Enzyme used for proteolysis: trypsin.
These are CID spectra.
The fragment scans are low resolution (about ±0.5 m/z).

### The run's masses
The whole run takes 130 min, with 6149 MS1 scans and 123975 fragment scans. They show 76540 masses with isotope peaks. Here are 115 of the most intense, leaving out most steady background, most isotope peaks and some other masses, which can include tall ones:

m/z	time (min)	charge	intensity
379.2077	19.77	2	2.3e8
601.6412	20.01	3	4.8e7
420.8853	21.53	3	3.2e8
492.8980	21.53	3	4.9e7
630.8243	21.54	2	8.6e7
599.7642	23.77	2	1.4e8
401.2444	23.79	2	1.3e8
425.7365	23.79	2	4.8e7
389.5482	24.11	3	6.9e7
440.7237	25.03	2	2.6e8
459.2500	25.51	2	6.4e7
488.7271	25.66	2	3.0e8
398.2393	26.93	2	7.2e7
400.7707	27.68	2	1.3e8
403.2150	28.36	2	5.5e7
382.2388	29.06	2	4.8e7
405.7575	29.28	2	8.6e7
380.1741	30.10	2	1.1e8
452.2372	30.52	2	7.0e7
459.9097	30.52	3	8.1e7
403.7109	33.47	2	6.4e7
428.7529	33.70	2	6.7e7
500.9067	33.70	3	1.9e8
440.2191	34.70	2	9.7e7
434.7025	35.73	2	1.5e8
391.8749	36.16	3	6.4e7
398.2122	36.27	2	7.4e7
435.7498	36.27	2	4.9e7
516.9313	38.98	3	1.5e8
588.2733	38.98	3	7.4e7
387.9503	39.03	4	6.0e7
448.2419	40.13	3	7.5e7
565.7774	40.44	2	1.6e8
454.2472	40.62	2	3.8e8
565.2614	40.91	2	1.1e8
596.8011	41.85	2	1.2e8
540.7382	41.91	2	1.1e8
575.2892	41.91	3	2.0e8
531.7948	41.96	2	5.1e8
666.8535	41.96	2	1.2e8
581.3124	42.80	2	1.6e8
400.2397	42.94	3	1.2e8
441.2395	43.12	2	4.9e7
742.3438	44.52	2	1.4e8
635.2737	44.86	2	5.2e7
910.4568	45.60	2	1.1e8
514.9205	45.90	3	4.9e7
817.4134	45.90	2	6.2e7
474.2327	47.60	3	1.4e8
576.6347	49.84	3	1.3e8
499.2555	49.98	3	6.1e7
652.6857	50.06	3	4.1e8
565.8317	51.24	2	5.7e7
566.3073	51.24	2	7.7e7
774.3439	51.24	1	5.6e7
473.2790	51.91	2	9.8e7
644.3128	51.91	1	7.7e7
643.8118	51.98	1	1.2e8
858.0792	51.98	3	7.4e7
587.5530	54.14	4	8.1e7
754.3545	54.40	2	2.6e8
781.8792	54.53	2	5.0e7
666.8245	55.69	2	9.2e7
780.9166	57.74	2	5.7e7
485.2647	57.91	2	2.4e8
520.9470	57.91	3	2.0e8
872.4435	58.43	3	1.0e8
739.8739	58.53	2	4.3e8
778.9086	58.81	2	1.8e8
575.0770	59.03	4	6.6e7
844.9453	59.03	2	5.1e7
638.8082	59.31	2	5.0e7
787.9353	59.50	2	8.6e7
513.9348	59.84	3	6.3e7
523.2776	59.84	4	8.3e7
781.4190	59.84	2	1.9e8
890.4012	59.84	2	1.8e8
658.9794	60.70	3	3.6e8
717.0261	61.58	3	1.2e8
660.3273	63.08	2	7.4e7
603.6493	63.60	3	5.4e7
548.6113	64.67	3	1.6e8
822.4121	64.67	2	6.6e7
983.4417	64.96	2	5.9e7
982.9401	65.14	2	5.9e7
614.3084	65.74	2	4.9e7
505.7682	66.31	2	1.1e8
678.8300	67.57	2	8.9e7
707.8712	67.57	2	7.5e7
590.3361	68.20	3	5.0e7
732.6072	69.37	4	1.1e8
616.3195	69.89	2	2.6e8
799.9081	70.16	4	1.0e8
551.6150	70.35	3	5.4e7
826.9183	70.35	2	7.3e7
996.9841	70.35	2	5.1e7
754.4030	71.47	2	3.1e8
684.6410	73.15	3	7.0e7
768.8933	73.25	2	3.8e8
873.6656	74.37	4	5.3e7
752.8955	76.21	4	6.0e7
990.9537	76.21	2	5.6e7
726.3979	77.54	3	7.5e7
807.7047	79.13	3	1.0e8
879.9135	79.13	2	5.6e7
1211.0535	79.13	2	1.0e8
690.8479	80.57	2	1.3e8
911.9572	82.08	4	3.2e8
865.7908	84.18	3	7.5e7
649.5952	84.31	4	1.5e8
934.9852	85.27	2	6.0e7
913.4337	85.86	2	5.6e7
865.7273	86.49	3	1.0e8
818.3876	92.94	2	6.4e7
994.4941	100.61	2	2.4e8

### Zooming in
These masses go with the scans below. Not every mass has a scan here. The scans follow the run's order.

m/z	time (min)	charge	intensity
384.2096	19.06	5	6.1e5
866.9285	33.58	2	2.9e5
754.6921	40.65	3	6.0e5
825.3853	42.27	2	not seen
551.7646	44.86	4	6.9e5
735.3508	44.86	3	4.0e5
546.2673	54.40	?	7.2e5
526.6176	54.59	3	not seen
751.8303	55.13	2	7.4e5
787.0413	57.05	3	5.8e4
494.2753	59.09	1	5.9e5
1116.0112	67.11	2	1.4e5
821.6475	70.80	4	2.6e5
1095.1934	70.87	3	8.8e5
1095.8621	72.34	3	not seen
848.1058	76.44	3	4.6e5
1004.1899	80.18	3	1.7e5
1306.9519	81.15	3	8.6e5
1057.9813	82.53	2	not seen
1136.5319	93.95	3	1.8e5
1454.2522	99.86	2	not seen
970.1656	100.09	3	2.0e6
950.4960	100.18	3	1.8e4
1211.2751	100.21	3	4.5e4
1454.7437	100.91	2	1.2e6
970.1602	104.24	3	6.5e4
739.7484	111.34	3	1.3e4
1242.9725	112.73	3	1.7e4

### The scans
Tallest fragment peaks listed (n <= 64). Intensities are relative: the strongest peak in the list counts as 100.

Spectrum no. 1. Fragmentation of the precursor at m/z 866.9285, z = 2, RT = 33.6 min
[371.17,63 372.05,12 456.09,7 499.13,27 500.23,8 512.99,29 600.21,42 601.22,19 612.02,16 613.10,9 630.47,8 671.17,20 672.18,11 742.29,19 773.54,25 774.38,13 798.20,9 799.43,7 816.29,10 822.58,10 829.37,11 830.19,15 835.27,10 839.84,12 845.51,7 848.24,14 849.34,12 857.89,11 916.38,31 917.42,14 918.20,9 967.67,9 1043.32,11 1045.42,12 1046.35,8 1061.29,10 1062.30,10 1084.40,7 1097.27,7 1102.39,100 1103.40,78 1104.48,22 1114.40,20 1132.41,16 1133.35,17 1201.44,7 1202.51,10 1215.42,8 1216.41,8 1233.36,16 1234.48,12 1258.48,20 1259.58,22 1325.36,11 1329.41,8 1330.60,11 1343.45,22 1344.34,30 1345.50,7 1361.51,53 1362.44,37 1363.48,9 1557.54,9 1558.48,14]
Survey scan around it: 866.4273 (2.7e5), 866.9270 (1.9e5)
Proposed sequence: SVSEAGVGESSAATQPVR via the M+1 peak
Match confidence: very likely, 90%
Matched peaks:
- 371.17: y_3
- 372.05: y_3 iso1
- 456.09: b_5-18
- 499.13: y_4
- 500.23: y_4 iso1
- 600.21: y_5
- 671.17: y_6
- 672.18: y_6 iso1
- 742.29: y_7
- 773.54: y_16^2
- 798.20: b_9-18
- 816.29: b_9
- 829.37: y_8
- 916.38: y_9
- 917.42: y_9 iso1
- 1043.32: b_12-18
- 1045.42: y_10
- 1046.35: y_10 iso1
- 1061.29: b_12
- 1084.40: y_11-18
- 1102.39: y_11
- 1103.40: y_11 iso1
- 1114.40: b_13-18
- 1132.41: b_13
- 1201.44: y_12
- 1215.42: b_14-18
- 1233.36: b_14
- 1234.48: b_14 iso1
- 1258.48: y_13
- 1329.41: y_14
- 1343.45: b_15-18
- 1361.51: b_15
- 1362.44: b_15 iso1
- 1557.54: b_17

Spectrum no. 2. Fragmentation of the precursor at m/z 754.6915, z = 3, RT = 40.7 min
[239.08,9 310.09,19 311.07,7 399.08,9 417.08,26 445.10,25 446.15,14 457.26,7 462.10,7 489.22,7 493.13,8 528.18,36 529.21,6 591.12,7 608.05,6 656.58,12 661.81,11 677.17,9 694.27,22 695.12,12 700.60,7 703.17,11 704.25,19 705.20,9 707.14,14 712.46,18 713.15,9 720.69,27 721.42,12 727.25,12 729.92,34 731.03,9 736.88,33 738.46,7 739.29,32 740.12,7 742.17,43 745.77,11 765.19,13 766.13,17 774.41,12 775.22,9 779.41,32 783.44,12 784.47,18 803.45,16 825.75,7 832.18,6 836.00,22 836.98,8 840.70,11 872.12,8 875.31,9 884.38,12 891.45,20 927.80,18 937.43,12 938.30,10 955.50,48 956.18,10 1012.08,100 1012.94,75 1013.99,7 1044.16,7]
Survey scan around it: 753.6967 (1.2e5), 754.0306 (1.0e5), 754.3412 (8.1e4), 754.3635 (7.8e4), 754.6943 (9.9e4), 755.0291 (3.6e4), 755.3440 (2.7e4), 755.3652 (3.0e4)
Proposed sequence: THIEQRPDC(cam)SSFVIESAER via the M+1 peak
Match confidence: very likely, 90%
Matched peaks:
- 239.08: b_2
- 445.10: y_4-17
- 462.10: y_4
- 489.22: b_8^2
- 656.58: b_11^2
- 700.60: y_12^2
- 704.25: y_6
- 705.20: y_6 iso1
- 720.69: y_18^3 or b_12-18^2
- 729.92: b_12^2
- 765.19: b_6
- 779.41: b_13^2
- 803.45: y_7
- 836.00: b_14^2
- 955.50: y_16^2
- 1012.08: y_17^2
- 1044.16: b_18^2

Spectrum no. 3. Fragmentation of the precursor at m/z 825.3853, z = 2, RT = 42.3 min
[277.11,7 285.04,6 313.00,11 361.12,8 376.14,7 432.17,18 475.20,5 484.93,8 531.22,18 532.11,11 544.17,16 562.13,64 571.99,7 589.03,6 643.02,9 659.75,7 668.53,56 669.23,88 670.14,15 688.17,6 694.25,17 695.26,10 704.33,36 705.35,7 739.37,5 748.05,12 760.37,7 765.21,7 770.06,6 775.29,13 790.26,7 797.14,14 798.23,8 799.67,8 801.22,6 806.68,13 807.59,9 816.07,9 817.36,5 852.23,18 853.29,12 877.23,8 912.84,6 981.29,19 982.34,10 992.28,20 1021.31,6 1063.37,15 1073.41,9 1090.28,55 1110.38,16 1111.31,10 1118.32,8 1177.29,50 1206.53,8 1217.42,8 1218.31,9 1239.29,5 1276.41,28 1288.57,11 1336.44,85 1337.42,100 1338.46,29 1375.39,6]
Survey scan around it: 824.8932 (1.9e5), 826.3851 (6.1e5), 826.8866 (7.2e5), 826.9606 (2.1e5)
Proposed sequence: LGAAPEEESAYVAGER via the M+1 peak
Match confidence: likely, 80%
Matched peaks:
- 285.04: a_4
- 313.00: b_4
- 361.12: y_3
- 432.17: y_4
- 531.22: y_5
- 659.75: y_12-18^2
- 669.23: y_12^2
- 694.25: y_6
- 695.26: y_6 iso1
- 704.33: y_13^2
- 765.21: y_7
- 797.14: b_8
- 798.23: b_8 iso1
- 816.07: precursor-18^2
- 852.23: y_8
- 853.29: y_8 iso1
- 981.29: y_9
- 982.34: y_9 iso1
- 1110.38: y_10
- 1111.31: y_10 iso1
- 1118.32: b_11
- 1217.42: b_12
- 1239.29: y_11
- 1288.57: b_13
- 1336.44: y_12

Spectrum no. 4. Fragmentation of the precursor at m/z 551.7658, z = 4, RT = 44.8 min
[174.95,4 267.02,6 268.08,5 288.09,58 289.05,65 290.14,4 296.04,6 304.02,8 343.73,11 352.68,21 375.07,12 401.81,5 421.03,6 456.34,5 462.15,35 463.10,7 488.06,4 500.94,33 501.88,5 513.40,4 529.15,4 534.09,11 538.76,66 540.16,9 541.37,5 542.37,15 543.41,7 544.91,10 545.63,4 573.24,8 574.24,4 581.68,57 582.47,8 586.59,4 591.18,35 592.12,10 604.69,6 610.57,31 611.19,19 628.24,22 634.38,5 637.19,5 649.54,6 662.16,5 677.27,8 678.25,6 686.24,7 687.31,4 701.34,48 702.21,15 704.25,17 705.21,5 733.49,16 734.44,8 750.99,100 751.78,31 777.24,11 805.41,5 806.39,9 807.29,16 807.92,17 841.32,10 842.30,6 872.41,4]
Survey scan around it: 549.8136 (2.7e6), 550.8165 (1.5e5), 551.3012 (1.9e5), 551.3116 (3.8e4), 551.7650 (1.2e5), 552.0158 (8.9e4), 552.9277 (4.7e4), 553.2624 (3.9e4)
Proposed sequence: THIEQRPDCSSFVIESAER
Match confidence: near certain, 99%
Matched peaks:
- 174.95: y_1
- 304.02: y_2
- 352.68: y_6^2
- 375.07: y_3
- 462.15: y_4
- 500.94: b_13^3
- 538.76: b_14^3
- 573.24: y_5-18
- 581.68: b_15^3
- 591.18: y_5
- 592.12: y_5 iso1
- 610.57: b_16^3
- 686.24: y_6-18
- 701.34: b_12^2
- 704.25: y_6
- 705.21: y_6 iso1
- 750.99: b_13^2
- 807.29: b_14^2

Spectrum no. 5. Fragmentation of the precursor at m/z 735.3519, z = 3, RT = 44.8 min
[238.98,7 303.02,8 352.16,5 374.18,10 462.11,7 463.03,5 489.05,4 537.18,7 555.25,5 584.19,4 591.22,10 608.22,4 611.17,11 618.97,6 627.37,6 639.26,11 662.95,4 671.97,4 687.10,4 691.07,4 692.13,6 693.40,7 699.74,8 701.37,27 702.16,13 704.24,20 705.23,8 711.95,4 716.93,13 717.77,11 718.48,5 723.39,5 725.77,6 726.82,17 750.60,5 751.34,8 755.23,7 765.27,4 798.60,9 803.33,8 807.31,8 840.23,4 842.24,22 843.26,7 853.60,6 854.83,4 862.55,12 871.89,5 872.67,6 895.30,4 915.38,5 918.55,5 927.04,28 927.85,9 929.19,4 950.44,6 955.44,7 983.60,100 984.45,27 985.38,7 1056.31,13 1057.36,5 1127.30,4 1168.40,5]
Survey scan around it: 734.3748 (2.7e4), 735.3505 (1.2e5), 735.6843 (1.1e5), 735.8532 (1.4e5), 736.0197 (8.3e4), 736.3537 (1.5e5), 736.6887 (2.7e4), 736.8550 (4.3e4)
Same neutral mass as scan 4, at another charge and at about the same time. Shared peaks include scan 4's b_12^2, b_14^2, y_4, y_5 and y_6.
Proposed sequence: THIEQRPDCSSFVIESAER
Match confidence: near certain, 99%
Matched peaks:
- 238.98: b_2
- 352.16: b_3
- 462.11: y_4
- 584.19: b_10^2
- 591.22: y_5
- 701.37: b_12^2
- 704.24: y_6
- 705.23: y_6 iso1
- 765.27: b_6
- 798.60: y_14^2 or b_14-18^2
- 803.33: y_7
- 807.31: b_14^2
- 862.55: y_15^2
- 871.89: b_15^2
- 915.38: b_16^2
- 927.04: y_16^2
- 950.44: y_8
- 983.60: y_17^2

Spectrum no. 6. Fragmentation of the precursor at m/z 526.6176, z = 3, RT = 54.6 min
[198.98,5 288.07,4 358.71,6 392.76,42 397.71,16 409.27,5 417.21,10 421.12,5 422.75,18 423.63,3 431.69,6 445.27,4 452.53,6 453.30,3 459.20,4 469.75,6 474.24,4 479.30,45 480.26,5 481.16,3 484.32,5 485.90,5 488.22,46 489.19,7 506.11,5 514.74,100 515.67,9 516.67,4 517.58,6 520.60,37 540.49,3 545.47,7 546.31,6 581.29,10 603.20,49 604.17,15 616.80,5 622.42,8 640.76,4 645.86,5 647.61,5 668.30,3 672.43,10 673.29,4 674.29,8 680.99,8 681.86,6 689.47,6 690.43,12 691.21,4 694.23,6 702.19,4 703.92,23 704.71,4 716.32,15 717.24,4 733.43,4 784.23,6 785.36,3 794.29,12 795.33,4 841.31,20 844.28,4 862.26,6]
Proposed sequence: GLMN(deam)RTSTLSQ(deam)VLR
Match confidence: likely, 75%
Matched peaks:
- 288.07: y_2
- 409.27: y_7^2
- 417.21: b_4
- 422.75: b_8-18^2
- 479.30: b_9-18^2
- 488.22: b_9^2
- 520.60: precursor-18^3
- 581.29: y_10^2
- 603.20: y_5
- 604.17: y_5 iso1
- 674.29: b_6
- 716.32: y_6
- 717.24: y_6 iso1
- 862.26: b_8

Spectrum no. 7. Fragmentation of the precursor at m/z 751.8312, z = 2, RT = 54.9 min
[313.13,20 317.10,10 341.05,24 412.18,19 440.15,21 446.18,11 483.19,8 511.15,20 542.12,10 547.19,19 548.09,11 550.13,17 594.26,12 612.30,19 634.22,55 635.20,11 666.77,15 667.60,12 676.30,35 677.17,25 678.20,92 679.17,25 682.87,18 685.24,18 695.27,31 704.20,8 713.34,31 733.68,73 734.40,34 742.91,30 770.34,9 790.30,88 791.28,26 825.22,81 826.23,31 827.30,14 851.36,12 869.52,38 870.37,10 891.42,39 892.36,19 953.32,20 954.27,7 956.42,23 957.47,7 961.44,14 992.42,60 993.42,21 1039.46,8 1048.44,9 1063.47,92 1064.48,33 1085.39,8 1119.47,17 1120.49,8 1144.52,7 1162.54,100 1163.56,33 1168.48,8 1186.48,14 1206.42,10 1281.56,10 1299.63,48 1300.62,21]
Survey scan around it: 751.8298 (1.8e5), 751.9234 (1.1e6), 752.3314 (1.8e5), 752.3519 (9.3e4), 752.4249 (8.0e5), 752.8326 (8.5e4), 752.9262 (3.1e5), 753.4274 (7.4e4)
Proposed sequence: HDPSLQPWSASYD
Match confidence: near certain, 99%
Matched peaks:
- 542.12: y_5
- 550.13: b_5
- 678.20: b_6
- 679.17: b_6 iso1
- 742.91: precursor-18^2
- 825.22: y_7
- 826.23: y_7 iso1
- 953.32: y_8
- 954.27: y_8 iso1
- 961.44: b_8
- 1048.44: b_9
- 1119.47: b_10
- 1120.49: b_10 iso1
- 1206.42: b_11

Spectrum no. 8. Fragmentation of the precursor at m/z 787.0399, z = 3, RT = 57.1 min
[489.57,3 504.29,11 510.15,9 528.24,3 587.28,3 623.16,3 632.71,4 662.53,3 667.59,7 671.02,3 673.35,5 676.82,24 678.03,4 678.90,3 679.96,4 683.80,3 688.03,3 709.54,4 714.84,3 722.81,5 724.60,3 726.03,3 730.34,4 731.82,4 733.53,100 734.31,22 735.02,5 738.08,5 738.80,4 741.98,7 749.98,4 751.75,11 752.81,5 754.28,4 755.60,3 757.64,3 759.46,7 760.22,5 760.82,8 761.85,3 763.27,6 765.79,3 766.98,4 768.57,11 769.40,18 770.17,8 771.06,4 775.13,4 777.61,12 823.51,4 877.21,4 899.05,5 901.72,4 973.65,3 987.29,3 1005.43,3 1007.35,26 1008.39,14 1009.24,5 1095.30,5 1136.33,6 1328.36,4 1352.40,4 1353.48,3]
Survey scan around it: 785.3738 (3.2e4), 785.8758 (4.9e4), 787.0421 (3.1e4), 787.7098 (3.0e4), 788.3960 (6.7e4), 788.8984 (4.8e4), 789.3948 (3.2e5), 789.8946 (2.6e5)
Proposed sequence: KDGSCGVSYVVQEPGDYEVSIK
Match confidence: likely, 70%
Matched peaks:
- 504.29: y_9^2
- 632.71: y_11^2
- 676.82: b_13^2
- 731.82: y_13^2
- 1007.35: y_9
- 1008.39: y_9 iso1
- 1095.30: b_11
- 1136.33: y_10
- 1352.40: b_13
- 1353.48: b_13 iso1

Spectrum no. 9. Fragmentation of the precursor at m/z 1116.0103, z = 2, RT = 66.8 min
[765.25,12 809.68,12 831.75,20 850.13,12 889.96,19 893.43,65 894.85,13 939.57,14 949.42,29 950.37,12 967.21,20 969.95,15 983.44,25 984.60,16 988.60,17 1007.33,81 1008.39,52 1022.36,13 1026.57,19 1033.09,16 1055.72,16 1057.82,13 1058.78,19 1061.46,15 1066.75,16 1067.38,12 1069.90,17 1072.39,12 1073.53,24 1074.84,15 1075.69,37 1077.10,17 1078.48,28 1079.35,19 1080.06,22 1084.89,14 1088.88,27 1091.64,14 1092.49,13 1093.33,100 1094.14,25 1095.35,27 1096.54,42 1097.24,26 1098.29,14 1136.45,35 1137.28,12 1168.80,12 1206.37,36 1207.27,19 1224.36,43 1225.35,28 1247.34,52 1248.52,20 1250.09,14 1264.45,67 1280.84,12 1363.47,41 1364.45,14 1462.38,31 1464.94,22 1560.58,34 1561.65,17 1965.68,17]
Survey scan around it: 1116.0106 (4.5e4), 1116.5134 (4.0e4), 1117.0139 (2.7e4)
Proposed sequence: DGSCGVSYVVQEPGDYEVSIK
Match confidence: very likely, 90%
Matched peaks:
- 850.13: b_9-18
- 967.21: b_10
- 1007.33: y_9
- 1008.39: y_9 iso1
- 1067.38: a_11
- 1095.35: b_11
- 1136.45: y_10
- 1137.28: y_10 iso1
- 1206.37: b_12-18
- 1207.27: b_12-18 iso1
- 1224.36: b_12
- 1225.35: b_12 iso1
- 1264.45: y_11
- 1363.47: y_12
- 1364.45: y_12 iso1

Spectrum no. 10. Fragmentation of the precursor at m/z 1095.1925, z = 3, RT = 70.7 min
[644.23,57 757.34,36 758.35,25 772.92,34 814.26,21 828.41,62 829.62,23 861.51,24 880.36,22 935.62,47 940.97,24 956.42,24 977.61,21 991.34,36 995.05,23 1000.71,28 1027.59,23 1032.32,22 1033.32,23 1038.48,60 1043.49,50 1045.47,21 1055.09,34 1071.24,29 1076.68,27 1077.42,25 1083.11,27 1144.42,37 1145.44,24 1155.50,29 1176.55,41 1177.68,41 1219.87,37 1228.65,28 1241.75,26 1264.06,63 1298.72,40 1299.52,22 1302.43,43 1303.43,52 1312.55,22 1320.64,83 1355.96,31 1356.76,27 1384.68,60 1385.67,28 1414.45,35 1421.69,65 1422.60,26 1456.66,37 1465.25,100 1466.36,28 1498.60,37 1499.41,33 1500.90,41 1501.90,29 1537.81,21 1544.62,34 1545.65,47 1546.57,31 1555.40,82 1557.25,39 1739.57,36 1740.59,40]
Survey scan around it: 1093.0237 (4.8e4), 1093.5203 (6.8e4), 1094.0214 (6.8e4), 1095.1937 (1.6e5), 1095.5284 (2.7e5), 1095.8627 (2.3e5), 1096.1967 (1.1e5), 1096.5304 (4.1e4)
Proposed sequence: AVLASMDNENMHTPDIGGQGTTSQAIQDIIR
Match confidence: near certain, 99%
Matched peaks:
- 644.23: y_5
- 757.34: y_6
- 772.92: y_15^2
- 814.26: b_15^2
- 828.41: y_7
- 861.51: b_16-18^2
- 935.62: y_18^2
- 956.42: y_8
- 991.34: b_19^2
- 1000.71: y_28^3
- 1038.48: y_29^3
- 1043.49: y_9
- 1045.47: b_10 or y_20-18^2
- 1144.42: y_10
- 1145.44: y_10 iso1
- 1155.50: b_23-18^2
- 1228.65: b_24^2
- 1241.75: y_23^2
- 1264.06: b_25^2
- 1298.72: y_24^2
- 1320.64: b_26^2
- 1355.96: y_25^2
- 1384.68: b_27^2
- 1414.45: b_13
- 1421.69: y_26^2
- 1465.25: y_27^2
- 1498.60: b_29^2
- 1500.90: y_28^2
- 1544.62: y_15
- 1555.40: b_30^2
- 1557.25: y_29^2

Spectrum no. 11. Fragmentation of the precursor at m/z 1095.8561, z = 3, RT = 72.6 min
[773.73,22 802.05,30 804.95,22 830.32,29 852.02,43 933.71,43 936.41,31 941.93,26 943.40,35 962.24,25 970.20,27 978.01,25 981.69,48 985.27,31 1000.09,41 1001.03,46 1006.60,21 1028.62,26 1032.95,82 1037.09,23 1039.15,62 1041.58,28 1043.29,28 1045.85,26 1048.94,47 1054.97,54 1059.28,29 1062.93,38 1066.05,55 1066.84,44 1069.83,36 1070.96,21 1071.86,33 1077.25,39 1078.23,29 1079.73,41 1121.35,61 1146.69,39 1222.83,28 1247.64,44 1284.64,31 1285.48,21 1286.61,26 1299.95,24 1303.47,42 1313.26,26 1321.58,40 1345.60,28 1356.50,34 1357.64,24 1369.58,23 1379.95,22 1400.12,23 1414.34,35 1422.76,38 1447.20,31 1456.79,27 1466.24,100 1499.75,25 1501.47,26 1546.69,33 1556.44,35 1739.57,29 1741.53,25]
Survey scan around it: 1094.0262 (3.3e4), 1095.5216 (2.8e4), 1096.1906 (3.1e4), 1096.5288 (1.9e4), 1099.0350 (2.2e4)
Proposed sequence: AVLASMDNENMHTPDIGGQGTTSQ(deam)AIQ(deam)DIIR
Match confidence: toss-up, 50%
Other contenders: AVLASMDNENMHTPDIGGQ(deam)GTTSQ(deam)AIQDIIR (long shot, 15%)
Matched peaks (first sequence):
- 773.73: y_15^2
- 804.95: b_15-18^2
- 830.32: y_16^2
- 936.41: y_18^2
- 978.01: y_27^3 or y_19-18^2
- 1028.62: y_9-17 or b_10-17
- 1039.15: y_29^3
- 1121.35: y_21^2 or b_22^2
- 1146.69: y_10
- 1247.64: y_11
- 1286.61: y_12-18
- 1299.95: y_24^2
- 1321.58: b_26^2
- 1422.76: y_26^2
- 1466.24: y_27^2
- 1499.75: b_29^2
- 1546.69: y_15
- 1556.44: b_30^2
- 1739.57: b_16

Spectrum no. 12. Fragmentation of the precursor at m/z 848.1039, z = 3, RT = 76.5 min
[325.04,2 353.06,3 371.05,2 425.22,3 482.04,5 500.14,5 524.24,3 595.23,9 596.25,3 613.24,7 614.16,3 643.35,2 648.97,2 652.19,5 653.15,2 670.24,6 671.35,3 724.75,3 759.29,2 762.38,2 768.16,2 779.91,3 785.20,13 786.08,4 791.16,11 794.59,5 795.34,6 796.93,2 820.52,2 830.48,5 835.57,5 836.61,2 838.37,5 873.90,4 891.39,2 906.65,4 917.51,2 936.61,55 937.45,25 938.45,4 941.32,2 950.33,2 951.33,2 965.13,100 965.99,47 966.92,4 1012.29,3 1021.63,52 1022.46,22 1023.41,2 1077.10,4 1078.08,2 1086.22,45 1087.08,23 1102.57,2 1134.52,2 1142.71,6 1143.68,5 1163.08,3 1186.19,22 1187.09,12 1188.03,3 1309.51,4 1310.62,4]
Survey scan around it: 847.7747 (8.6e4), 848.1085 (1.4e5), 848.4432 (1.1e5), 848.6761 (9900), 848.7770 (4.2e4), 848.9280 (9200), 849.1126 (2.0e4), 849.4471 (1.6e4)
Proposed sequence: VASIEIGPVSGQIMHAIGEEGGYVK via the M+1 peak
Match confidence: very likely, 90%
Matched peaks:
- 353.06: b_4-18
- 500.14: b_5
- 595.23: b_6-18
- 596.25: b_6-18 iso1
- 613.24: b_6
- 614.16: b_6 iso1
- 652.19: y_6
- 653.15: y_6 iso1
- 670.24: b_7
- 671.35: b_7 iso1
- 791.16: y_23^3
- 936.61: y_18^2
- 965.13: y_19^2
- 1021.63: y_20^2
- 1022.46: y_10
- 1023.41: y_10 iso1
- 1086.22: y_21^2
- 1142.71: y_22^2
- 1186.19: y_23^2

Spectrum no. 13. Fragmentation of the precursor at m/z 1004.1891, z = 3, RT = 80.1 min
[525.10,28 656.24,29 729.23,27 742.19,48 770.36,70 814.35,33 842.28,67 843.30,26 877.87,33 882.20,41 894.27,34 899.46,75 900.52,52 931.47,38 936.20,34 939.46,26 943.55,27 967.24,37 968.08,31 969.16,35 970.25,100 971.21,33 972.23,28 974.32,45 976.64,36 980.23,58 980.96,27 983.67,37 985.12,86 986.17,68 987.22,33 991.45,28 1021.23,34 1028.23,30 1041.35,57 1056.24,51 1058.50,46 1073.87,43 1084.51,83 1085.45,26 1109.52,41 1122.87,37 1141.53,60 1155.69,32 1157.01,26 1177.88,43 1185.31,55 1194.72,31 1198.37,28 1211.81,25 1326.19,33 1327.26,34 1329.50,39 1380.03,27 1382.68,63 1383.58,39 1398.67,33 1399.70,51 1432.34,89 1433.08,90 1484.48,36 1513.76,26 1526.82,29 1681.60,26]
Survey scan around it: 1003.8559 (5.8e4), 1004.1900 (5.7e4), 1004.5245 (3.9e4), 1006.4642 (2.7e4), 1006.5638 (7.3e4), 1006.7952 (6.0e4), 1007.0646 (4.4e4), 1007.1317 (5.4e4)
Proposed sequence: SFQGPVLIGSAQGGVNIEDVAAENPEAIVK via the M+1 peak
Match confidence: very likely, 90%
Matched peaks:
- 656.24: y_6
- 729.23: b_7
- 770.36: y_7
- 842.28: b_8
- 843.30: b_8 iso1
- 877.87: b_18^2
- 899.46: y_8 or b_9
- 970.25: y_9
- 971.21: y_9 iso1
- 976.64: y_19^2
- 985.12: b_20^2
- 1041.35: y_10
- 1056.24: y_21^2 or b_22^2
- 1084.51: y_22^2
- 1141.53: y_23^2
- 1177.88: b_24^2
- 1185.31: b_12
- 1326.19: b_27^2
- 1382.68: b_28^2
- 1398.67: b_15
- 1432.34: b_29^2

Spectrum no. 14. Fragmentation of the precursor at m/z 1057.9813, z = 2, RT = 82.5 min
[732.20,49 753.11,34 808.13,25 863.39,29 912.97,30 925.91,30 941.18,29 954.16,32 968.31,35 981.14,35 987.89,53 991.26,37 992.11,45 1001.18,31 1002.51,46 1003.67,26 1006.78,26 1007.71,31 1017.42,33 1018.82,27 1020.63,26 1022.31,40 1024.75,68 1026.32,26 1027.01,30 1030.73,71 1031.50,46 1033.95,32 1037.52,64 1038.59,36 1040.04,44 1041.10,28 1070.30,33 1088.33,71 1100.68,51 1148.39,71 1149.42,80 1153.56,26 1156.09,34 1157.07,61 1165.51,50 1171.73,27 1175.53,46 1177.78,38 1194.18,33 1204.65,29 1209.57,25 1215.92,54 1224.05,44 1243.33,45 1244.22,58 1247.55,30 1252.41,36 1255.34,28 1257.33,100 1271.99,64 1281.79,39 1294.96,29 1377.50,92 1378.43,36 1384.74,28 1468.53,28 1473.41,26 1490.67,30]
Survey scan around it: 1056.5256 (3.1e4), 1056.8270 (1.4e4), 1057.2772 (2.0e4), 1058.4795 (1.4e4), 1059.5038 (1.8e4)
Proposed sequence: GYMSWITQGEVMDVDDLR
Match confidence: very likely, 90%
Matched peaks:
- 732.20: y_6
- 863.39: y_7
- 1148.39: y_10
- 1153.56: b_10
- 1252.41: b_11
- 1377.50: y_12
- 1378.43: y_12 iso1
- 1490.67: y_13

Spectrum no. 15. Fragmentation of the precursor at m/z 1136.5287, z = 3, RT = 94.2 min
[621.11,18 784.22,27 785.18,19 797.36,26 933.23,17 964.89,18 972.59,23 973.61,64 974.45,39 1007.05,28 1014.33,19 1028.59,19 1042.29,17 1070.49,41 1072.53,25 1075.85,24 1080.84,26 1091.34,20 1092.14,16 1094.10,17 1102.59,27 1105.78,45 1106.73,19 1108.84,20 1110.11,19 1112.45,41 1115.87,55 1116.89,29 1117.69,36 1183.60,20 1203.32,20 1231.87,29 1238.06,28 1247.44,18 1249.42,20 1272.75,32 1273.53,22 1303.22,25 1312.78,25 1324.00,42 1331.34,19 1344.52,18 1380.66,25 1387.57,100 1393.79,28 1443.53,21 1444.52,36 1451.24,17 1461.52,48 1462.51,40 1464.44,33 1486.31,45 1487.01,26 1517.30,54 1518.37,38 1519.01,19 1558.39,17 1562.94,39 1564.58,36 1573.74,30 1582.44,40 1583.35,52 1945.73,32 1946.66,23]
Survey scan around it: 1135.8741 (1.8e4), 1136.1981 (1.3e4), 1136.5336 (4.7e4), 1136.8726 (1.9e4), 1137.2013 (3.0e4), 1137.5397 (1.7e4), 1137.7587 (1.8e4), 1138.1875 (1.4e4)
Proposed sequence: DAFEHIVTQ(deam)FSSVPVSVVSDSYDIYNAC(cam)EK
Match confidence: toss-up, 40%
Other contenders: DAFEHIVTQFSSVPVSVVSDSYDIYNAC(cam)EK via the M+1 peak (long shot, 20%)
Matched peaks (first sequence):
- 621.11: y_5
- 784.22: y_6
- 972.59: b_18^2
- 973.61: y_17^2
- 1007.05: b_19-18^2
- 1042.29: b_9
- 1110.11: y_20^2
- 1183.60: y_21^2
- 1312.78: b_24^2
- 1444.52: b_13-18
- 1451.24: b_26^2
- 1464.44: y_12
- 1486.31: b_27^2
- 1945.73: y_17
- 1946.66: y_17 iso1

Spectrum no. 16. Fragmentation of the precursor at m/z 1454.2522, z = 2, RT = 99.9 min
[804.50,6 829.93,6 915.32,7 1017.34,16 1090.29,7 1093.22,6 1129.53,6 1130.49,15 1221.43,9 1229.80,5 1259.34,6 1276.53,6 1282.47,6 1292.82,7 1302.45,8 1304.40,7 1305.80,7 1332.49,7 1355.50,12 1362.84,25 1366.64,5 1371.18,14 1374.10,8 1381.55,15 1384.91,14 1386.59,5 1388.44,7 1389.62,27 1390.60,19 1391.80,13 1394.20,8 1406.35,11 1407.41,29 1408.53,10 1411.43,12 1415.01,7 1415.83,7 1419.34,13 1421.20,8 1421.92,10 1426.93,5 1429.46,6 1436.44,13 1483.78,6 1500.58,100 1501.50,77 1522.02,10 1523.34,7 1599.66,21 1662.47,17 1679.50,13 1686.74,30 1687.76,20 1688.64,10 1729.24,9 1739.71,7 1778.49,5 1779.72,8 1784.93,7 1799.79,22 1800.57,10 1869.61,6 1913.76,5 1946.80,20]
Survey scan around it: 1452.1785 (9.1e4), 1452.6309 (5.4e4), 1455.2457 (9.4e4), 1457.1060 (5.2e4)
Proposed sequence: GLYGINEDVFLSVPC(cam)ILGQN(deam)GISDVVK
Match confidence: likely, 75%
Other contenders: GLYGINEDVFLSVPC(cam)ILGQ(deam)NGISDVVK (long shot, 10%)
Matched peaks (first sequence):
- 1017.34: y_10
- 1090.29: b_10-18
- 1130.49: y_11
- 1221.43: b_11
- 1386.59: y_13-17
- 1389.62: b_13-18
- 1390.60: b_13-18 iso1
- 1407.41: b_13
- 1408.53: b_13 iso1
- 1500.58: y_14
- 1501.50: y_14 iso1
- 1599.66: y_15
- 1686.74: y_16
- 1687.76: y_16 iso1
- 1799.79: y_17
- 1946.80: y_18

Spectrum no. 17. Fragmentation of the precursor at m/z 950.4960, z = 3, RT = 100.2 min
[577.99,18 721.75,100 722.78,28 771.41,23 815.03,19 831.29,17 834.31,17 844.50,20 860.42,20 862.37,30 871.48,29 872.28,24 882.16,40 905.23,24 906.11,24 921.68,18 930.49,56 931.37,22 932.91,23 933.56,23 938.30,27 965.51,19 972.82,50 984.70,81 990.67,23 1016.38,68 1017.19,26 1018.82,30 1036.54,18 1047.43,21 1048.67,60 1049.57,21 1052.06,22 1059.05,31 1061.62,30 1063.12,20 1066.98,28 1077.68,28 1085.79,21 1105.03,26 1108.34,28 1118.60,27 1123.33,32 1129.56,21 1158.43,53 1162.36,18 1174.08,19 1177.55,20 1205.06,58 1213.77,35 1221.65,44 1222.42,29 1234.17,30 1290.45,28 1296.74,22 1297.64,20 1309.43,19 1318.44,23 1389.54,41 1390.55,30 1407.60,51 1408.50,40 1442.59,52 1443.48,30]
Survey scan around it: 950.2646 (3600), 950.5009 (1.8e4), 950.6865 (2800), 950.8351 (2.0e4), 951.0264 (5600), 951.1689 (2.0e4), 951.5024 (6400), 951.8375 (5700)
Proposed sequence: GLYGINEDVFLSVPCILGQNGISDVVK
Match confidence: very likely, 90%
Matched peaks:
- 721.75: y_14^2
- 771.41: y_15^2
- 815.03: y_16^2
- 831.29: y_8
- 834.31: a_8
- 862.37: b_8
- 871.48: y_17^2
- 1016.38: y_10
- 1017.19: y_10 iso1
- 1052.06: y_20^2
- 1066.98: b_20^2
- 1108.34: b_10
- 1129.56: y_11
- 1221.65: b_11
- 1290.45: b_12-18
- 1407.60: b_13
- 1408.50: b_13 iso1
- 1442.59: y_14
- 1443.48: y_14 iso1

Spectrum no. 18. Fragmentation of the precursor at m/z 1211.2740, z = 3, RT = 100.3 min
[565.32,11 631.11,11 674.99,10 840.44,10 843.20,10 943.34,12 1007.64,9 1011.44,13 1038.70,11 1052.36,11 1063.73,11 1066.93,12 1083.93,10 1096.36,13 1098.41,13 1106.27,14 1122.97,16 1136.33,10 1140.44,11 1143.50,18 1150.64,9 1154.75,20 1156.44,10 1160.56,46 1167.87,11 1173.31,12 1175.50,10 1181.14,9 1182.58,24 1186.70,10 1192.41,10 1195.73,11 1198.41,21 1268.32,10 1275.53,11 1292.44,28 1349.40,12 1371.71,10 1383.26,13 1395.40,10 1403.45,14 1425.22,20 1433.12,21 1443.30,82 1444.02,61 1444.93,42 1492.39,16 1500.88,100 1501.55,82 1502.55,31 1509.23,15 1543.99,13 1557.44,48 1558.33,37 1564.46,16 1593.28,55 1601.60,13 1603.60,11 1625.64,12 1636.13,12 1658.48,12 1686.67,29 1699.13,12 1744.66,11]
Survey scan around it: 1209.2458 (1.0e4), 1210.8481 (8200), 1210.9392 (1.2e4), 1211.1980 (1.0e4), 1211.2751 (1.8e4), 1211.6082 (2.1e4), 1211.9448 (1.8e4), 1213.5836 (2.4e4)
Proposed sequence: unknown

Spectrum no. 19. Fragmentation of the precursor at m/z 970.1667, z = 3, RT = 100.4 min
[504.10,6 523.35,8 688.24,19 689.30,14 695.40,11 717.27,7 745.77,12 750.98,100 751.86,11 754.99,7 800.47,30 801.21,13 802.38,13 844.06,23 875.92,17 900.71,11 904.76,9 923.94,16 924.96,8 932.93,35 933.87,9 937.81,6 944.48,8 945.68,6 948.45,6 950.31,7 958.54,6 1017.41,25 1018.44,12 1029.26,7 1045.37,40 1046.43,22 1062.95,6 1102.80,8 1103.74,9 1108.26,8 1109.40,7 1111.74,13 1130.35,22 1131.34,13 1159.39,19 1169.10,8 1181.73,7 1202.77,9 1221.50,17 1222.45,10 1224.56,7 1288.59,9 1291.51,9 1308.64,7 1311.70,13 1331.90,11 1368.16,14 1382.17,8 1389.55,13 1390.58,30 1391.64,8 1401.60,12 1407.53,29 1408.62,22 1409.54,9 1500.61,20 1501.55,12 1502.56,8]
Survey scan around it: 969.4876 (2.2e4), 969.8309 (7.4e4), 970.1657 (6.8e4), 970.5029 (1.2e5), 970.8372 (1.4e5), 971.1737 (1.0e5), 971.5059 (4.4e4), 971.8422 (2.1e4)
Proposed sequence: GLYGINEDVFLSVPC(cam)ILGQN(deam)GISDVVK via the M+1 peak
Match confidence: likely, 80%
Other contenders: GLYGINEDVFLSVPC(cam)ILGQ(deam)NGISDVVK via the M+1 peak (long shot, 5%)
Matched peaks (first sequence):
- 504.10: b_5
- 695.40: b_13-18^2
- 717.27: y_7
- 750.98: y_14^2
- 800.47: y_15^2
- 844.06: y_16^2
- 900.71: y_17^2
- 1017.41: y_10
- 1018.44: y_10 iso1
- 1108.26: b_10
- 1130.35: y_11
- 1131.34: y_11 iso1
- 1202.77: y_22^2
- 1221.50: b_11
- 1222.45: b_11 iso1
- 1224.56: b_23^2
- 1291.51: b_12-17
- 1308.64: b_12
- 1389.55: b_13-18
- 1390.58: b_13-17
- 1391.64: b_13-17 iso1
- 1407.53: b_13
- 1408.62: b_13 iso1
- 1500.61: y_14
- 1501.55: y_14 iso1

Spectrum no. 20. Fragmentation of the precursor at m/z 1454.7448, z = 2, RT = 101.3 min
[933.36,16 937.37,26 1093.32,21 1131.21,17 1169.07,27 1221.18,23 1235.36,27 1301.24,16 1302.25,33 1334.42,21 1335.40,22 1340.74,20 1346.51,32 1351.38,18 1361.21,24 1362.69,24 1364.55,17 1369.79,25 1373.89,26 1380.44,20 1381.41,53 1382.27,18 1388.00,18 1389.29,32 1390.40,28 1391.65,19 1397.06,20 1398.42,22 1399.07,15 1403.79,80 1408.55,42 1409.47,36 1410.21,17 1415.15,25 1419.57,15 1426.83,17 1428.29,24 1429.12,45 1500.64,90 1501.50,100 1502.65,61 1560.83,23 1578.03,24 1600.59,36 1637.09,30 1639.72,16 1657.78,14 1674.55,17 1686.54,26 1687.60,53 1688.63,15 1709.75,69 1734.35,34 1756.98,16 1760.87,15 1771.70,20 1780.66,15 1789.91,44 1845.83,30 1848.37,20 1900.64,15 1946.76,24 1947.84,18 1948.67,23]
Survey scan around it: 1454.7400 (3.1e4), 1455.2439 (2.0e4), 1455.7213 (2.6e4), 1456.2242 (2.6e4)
Proposed sequence: no peptide assigned

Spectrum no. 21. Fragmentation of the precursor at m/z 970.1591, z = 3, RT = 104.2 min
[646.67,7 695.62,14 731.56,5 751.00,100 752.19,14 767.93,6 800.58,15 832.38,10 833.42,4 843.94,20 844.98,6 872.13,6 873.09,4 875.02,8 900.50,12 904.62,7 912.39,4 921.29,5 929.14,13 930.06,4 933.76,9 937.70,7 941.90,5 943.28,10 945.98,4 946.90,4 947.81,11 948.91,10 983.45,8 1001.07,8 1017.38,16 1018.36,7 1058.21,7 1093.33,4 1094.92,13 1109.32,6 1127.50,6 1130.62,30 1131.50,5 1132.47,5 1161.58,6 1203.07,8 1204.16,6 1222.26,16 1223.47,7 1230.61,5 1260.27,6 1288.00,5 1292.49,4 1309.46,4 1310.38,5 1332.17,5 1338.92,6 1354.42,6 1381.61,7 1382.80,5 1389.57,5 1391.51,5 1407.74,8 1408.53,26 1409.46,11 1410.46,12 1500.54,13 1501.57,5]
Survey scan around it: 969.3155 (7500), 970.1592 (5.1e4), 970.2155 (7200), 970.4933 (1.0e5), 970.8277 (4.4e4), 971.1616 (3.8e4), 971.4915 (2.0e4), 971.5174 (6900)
Compared with scan 17, the neutral mass is about 58.99 Da heavier. Moved by the same mass, divided by the ion's charge: scan 17's y_14^2 to 751.00, y_15^2 to 800.58, y_17^2 to 900.50.
Proposed sequence: GLYGIN(deam)EDVFLSVPC(cam)ILGQN(deam)GISDVVK
Match confidence: likely, 80%
Matched peaks:
- 695.62: b_13-18^2
- 751.00: y_14^2
- 800.58: y_15^2
- 832.38: y_8
- 843.94: y_16^2
- 900.50: y_17^2
- 943.28: y_9-17
- 1017.38: y_10
- 1018.36: y_10 iso1
- 1109.32: b_10
- 1130.62: y_11
- 1131.50: y_11 iso1
- 1203.07: y_22^2
- 1222.26: b_11
- 1288.00: y_24^2
- 1292.49: b_12-17
- 1309.46: b_12
- 1332.17: b_25^2
- 1381.61: b_26^2
- 1408.53: b_13
- 1409.46: b_13 iso1
- 1500.54: y_14
- 1501.57: y_14 iso1

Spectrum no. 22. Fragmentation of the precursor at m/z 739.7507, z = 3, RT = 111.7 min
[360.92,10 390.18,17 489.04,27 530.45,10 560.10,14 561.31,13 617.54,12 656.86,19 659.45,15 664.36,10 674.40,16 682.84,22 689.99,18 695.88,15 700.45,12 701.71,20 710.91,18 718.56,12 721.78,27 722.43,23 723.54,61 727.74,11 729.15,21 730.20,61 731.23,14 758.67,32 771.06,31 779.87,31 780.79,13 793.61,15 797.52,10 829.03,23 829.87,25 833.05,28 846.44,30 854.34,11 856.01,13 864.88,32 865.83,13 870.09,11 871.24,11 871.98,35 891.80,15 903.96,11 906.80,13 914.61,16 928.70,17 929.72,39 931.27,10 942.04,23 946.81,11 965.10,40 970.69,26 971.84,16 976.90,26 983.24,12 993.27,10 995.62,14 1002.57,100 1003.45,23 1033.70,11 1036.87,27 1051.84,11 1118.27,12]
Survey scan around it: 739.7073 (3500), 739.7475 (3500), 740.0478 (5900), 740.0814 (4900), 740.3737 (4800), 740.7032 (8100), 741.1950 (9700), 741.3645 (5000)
Proposed sequence: no reliable match

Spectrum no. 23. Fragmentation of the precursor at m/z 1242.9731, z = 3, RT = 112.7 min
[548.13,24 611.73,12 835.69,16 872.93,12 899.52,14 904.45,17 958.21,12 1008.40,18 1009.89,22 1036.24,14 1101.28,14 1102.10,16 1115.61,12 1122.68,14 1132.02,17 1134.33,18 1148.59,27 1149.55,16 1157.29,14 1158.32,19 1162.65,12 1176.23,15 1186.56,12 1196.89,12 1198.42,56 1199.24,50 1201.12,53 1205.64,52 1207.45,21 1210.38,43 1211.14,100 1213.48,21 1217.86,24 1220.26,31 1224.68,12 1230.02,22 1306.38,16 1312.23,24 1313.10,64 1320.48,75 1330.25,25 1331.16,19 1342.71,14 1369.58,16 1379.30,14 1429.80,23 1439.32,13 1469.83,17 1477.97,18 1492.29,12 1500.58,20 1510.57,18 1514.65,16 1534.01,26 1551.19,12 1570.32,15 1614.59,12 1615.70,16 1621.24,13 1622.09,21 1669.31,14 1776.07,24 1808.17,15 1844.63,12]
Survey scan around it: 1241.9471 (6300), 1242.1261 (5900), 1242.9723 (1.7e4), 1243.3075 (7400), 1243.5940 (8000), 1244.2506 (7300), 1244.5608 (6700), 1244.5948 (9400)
Proposed sequence: TGVLIPIPQYPLYSAALAELDAVQ(deam)VDYYLDEER via the M+1 peak
Match confidence: likely, 65%
Other contenders: TGVLIPIPQ(deam)YPLYSAALAELDAVQ(deam)VDYYLDEER (long shot, 20%)
Matched peaks (first sequence):
- 548.13: y_4
- 899.52: b_17^2
- 1162.65: b_11-17
- 1198.42: b_23^2
- 1201.12: y_9
- 1217.86: y_21^2
- 1313.10: b_25^2
- 1330.25: y_10
- 1331.16: y_10 iso1
- 1429.80: y_11
- 1500.58: y_12
- 1615.70: y_13
- 1622.09: y_28^2

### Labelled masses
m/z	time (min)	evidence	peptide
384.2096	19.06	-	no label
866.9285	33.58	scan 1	SVSEAGVGESSAATQPVR via the M+1 peak
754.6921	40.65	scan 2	THIEQRPDC(cam)SSFVIESAER via the M+1 peak
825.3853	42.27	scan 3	LGAAPEEESAYVAGER via the M+1 peak (uncertain)
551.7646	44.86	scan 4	THIEQRPDCSSFVIESAER
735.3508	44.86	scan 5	THIEQRPDCSSFVIESAER
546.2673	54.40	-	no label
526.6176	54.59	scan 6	GLMN(deam)RTSTLSQ(deam)VLR (uncertain)
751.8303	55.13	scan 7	HDPSLQPWSASYD
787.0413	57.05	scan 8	KDGSCGVSYVVQEPGDYEVSIK (uncertain)
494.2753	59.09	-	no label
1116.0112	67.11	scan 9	DGSCGVSYVVQEPGDYEVSIK
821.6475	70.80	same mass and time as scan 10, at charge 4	AVLASMDNENMHTPDIGGQGTTSQAIQDIIR
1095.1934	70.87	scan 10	AVLASMDNENMHTPDIGGQGTTSQAIQDIIR
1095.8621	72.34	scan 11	AVLASMDNENMHTPDIGGQGTTSQ(deam)AIQ(deam)DIIR (uncertain)
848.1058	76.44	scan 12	VASIEIGPVSGQIMHAIGEEGGYVK via the M+1 peak
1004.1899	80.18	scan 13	SFQGPVLIGSAQGGVNIEDVAAENPEAIVK via the M+1 peak
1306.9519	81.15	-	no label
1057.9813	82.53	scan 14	GYMSWITQGEVMDVDDLR
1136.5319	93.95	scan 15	DAFEHIVTQ(deam)FSSVPVSVVSDSYDIYNAC(cam)EK (only a guess)
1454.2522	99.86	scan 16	GLYGINEDVFLSVPC(cam)ILGQN(deam)GISDVVK (site uncertain)
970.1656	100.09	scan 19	GLYGINEDVFLSVPC(cam)ILGQN(deam)GISDVVK via the M+1 peak (uncertain)
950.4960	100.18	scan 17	GLYGINEDVFLSVPCILGQNGISDVVK
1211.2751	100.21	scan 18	no label
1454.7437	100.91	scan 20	no label
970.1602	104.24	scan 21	GLYGIN(deam)EDVFLSVPC(cam)ILGQN(deam)GISDVVK (uncertain)
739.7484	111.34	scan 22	no label
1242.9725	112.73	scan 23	TGVLIPIPQYPLYSAALAELDAVQ(deam)VDYYLDEER via the M+1 peak (uncertain)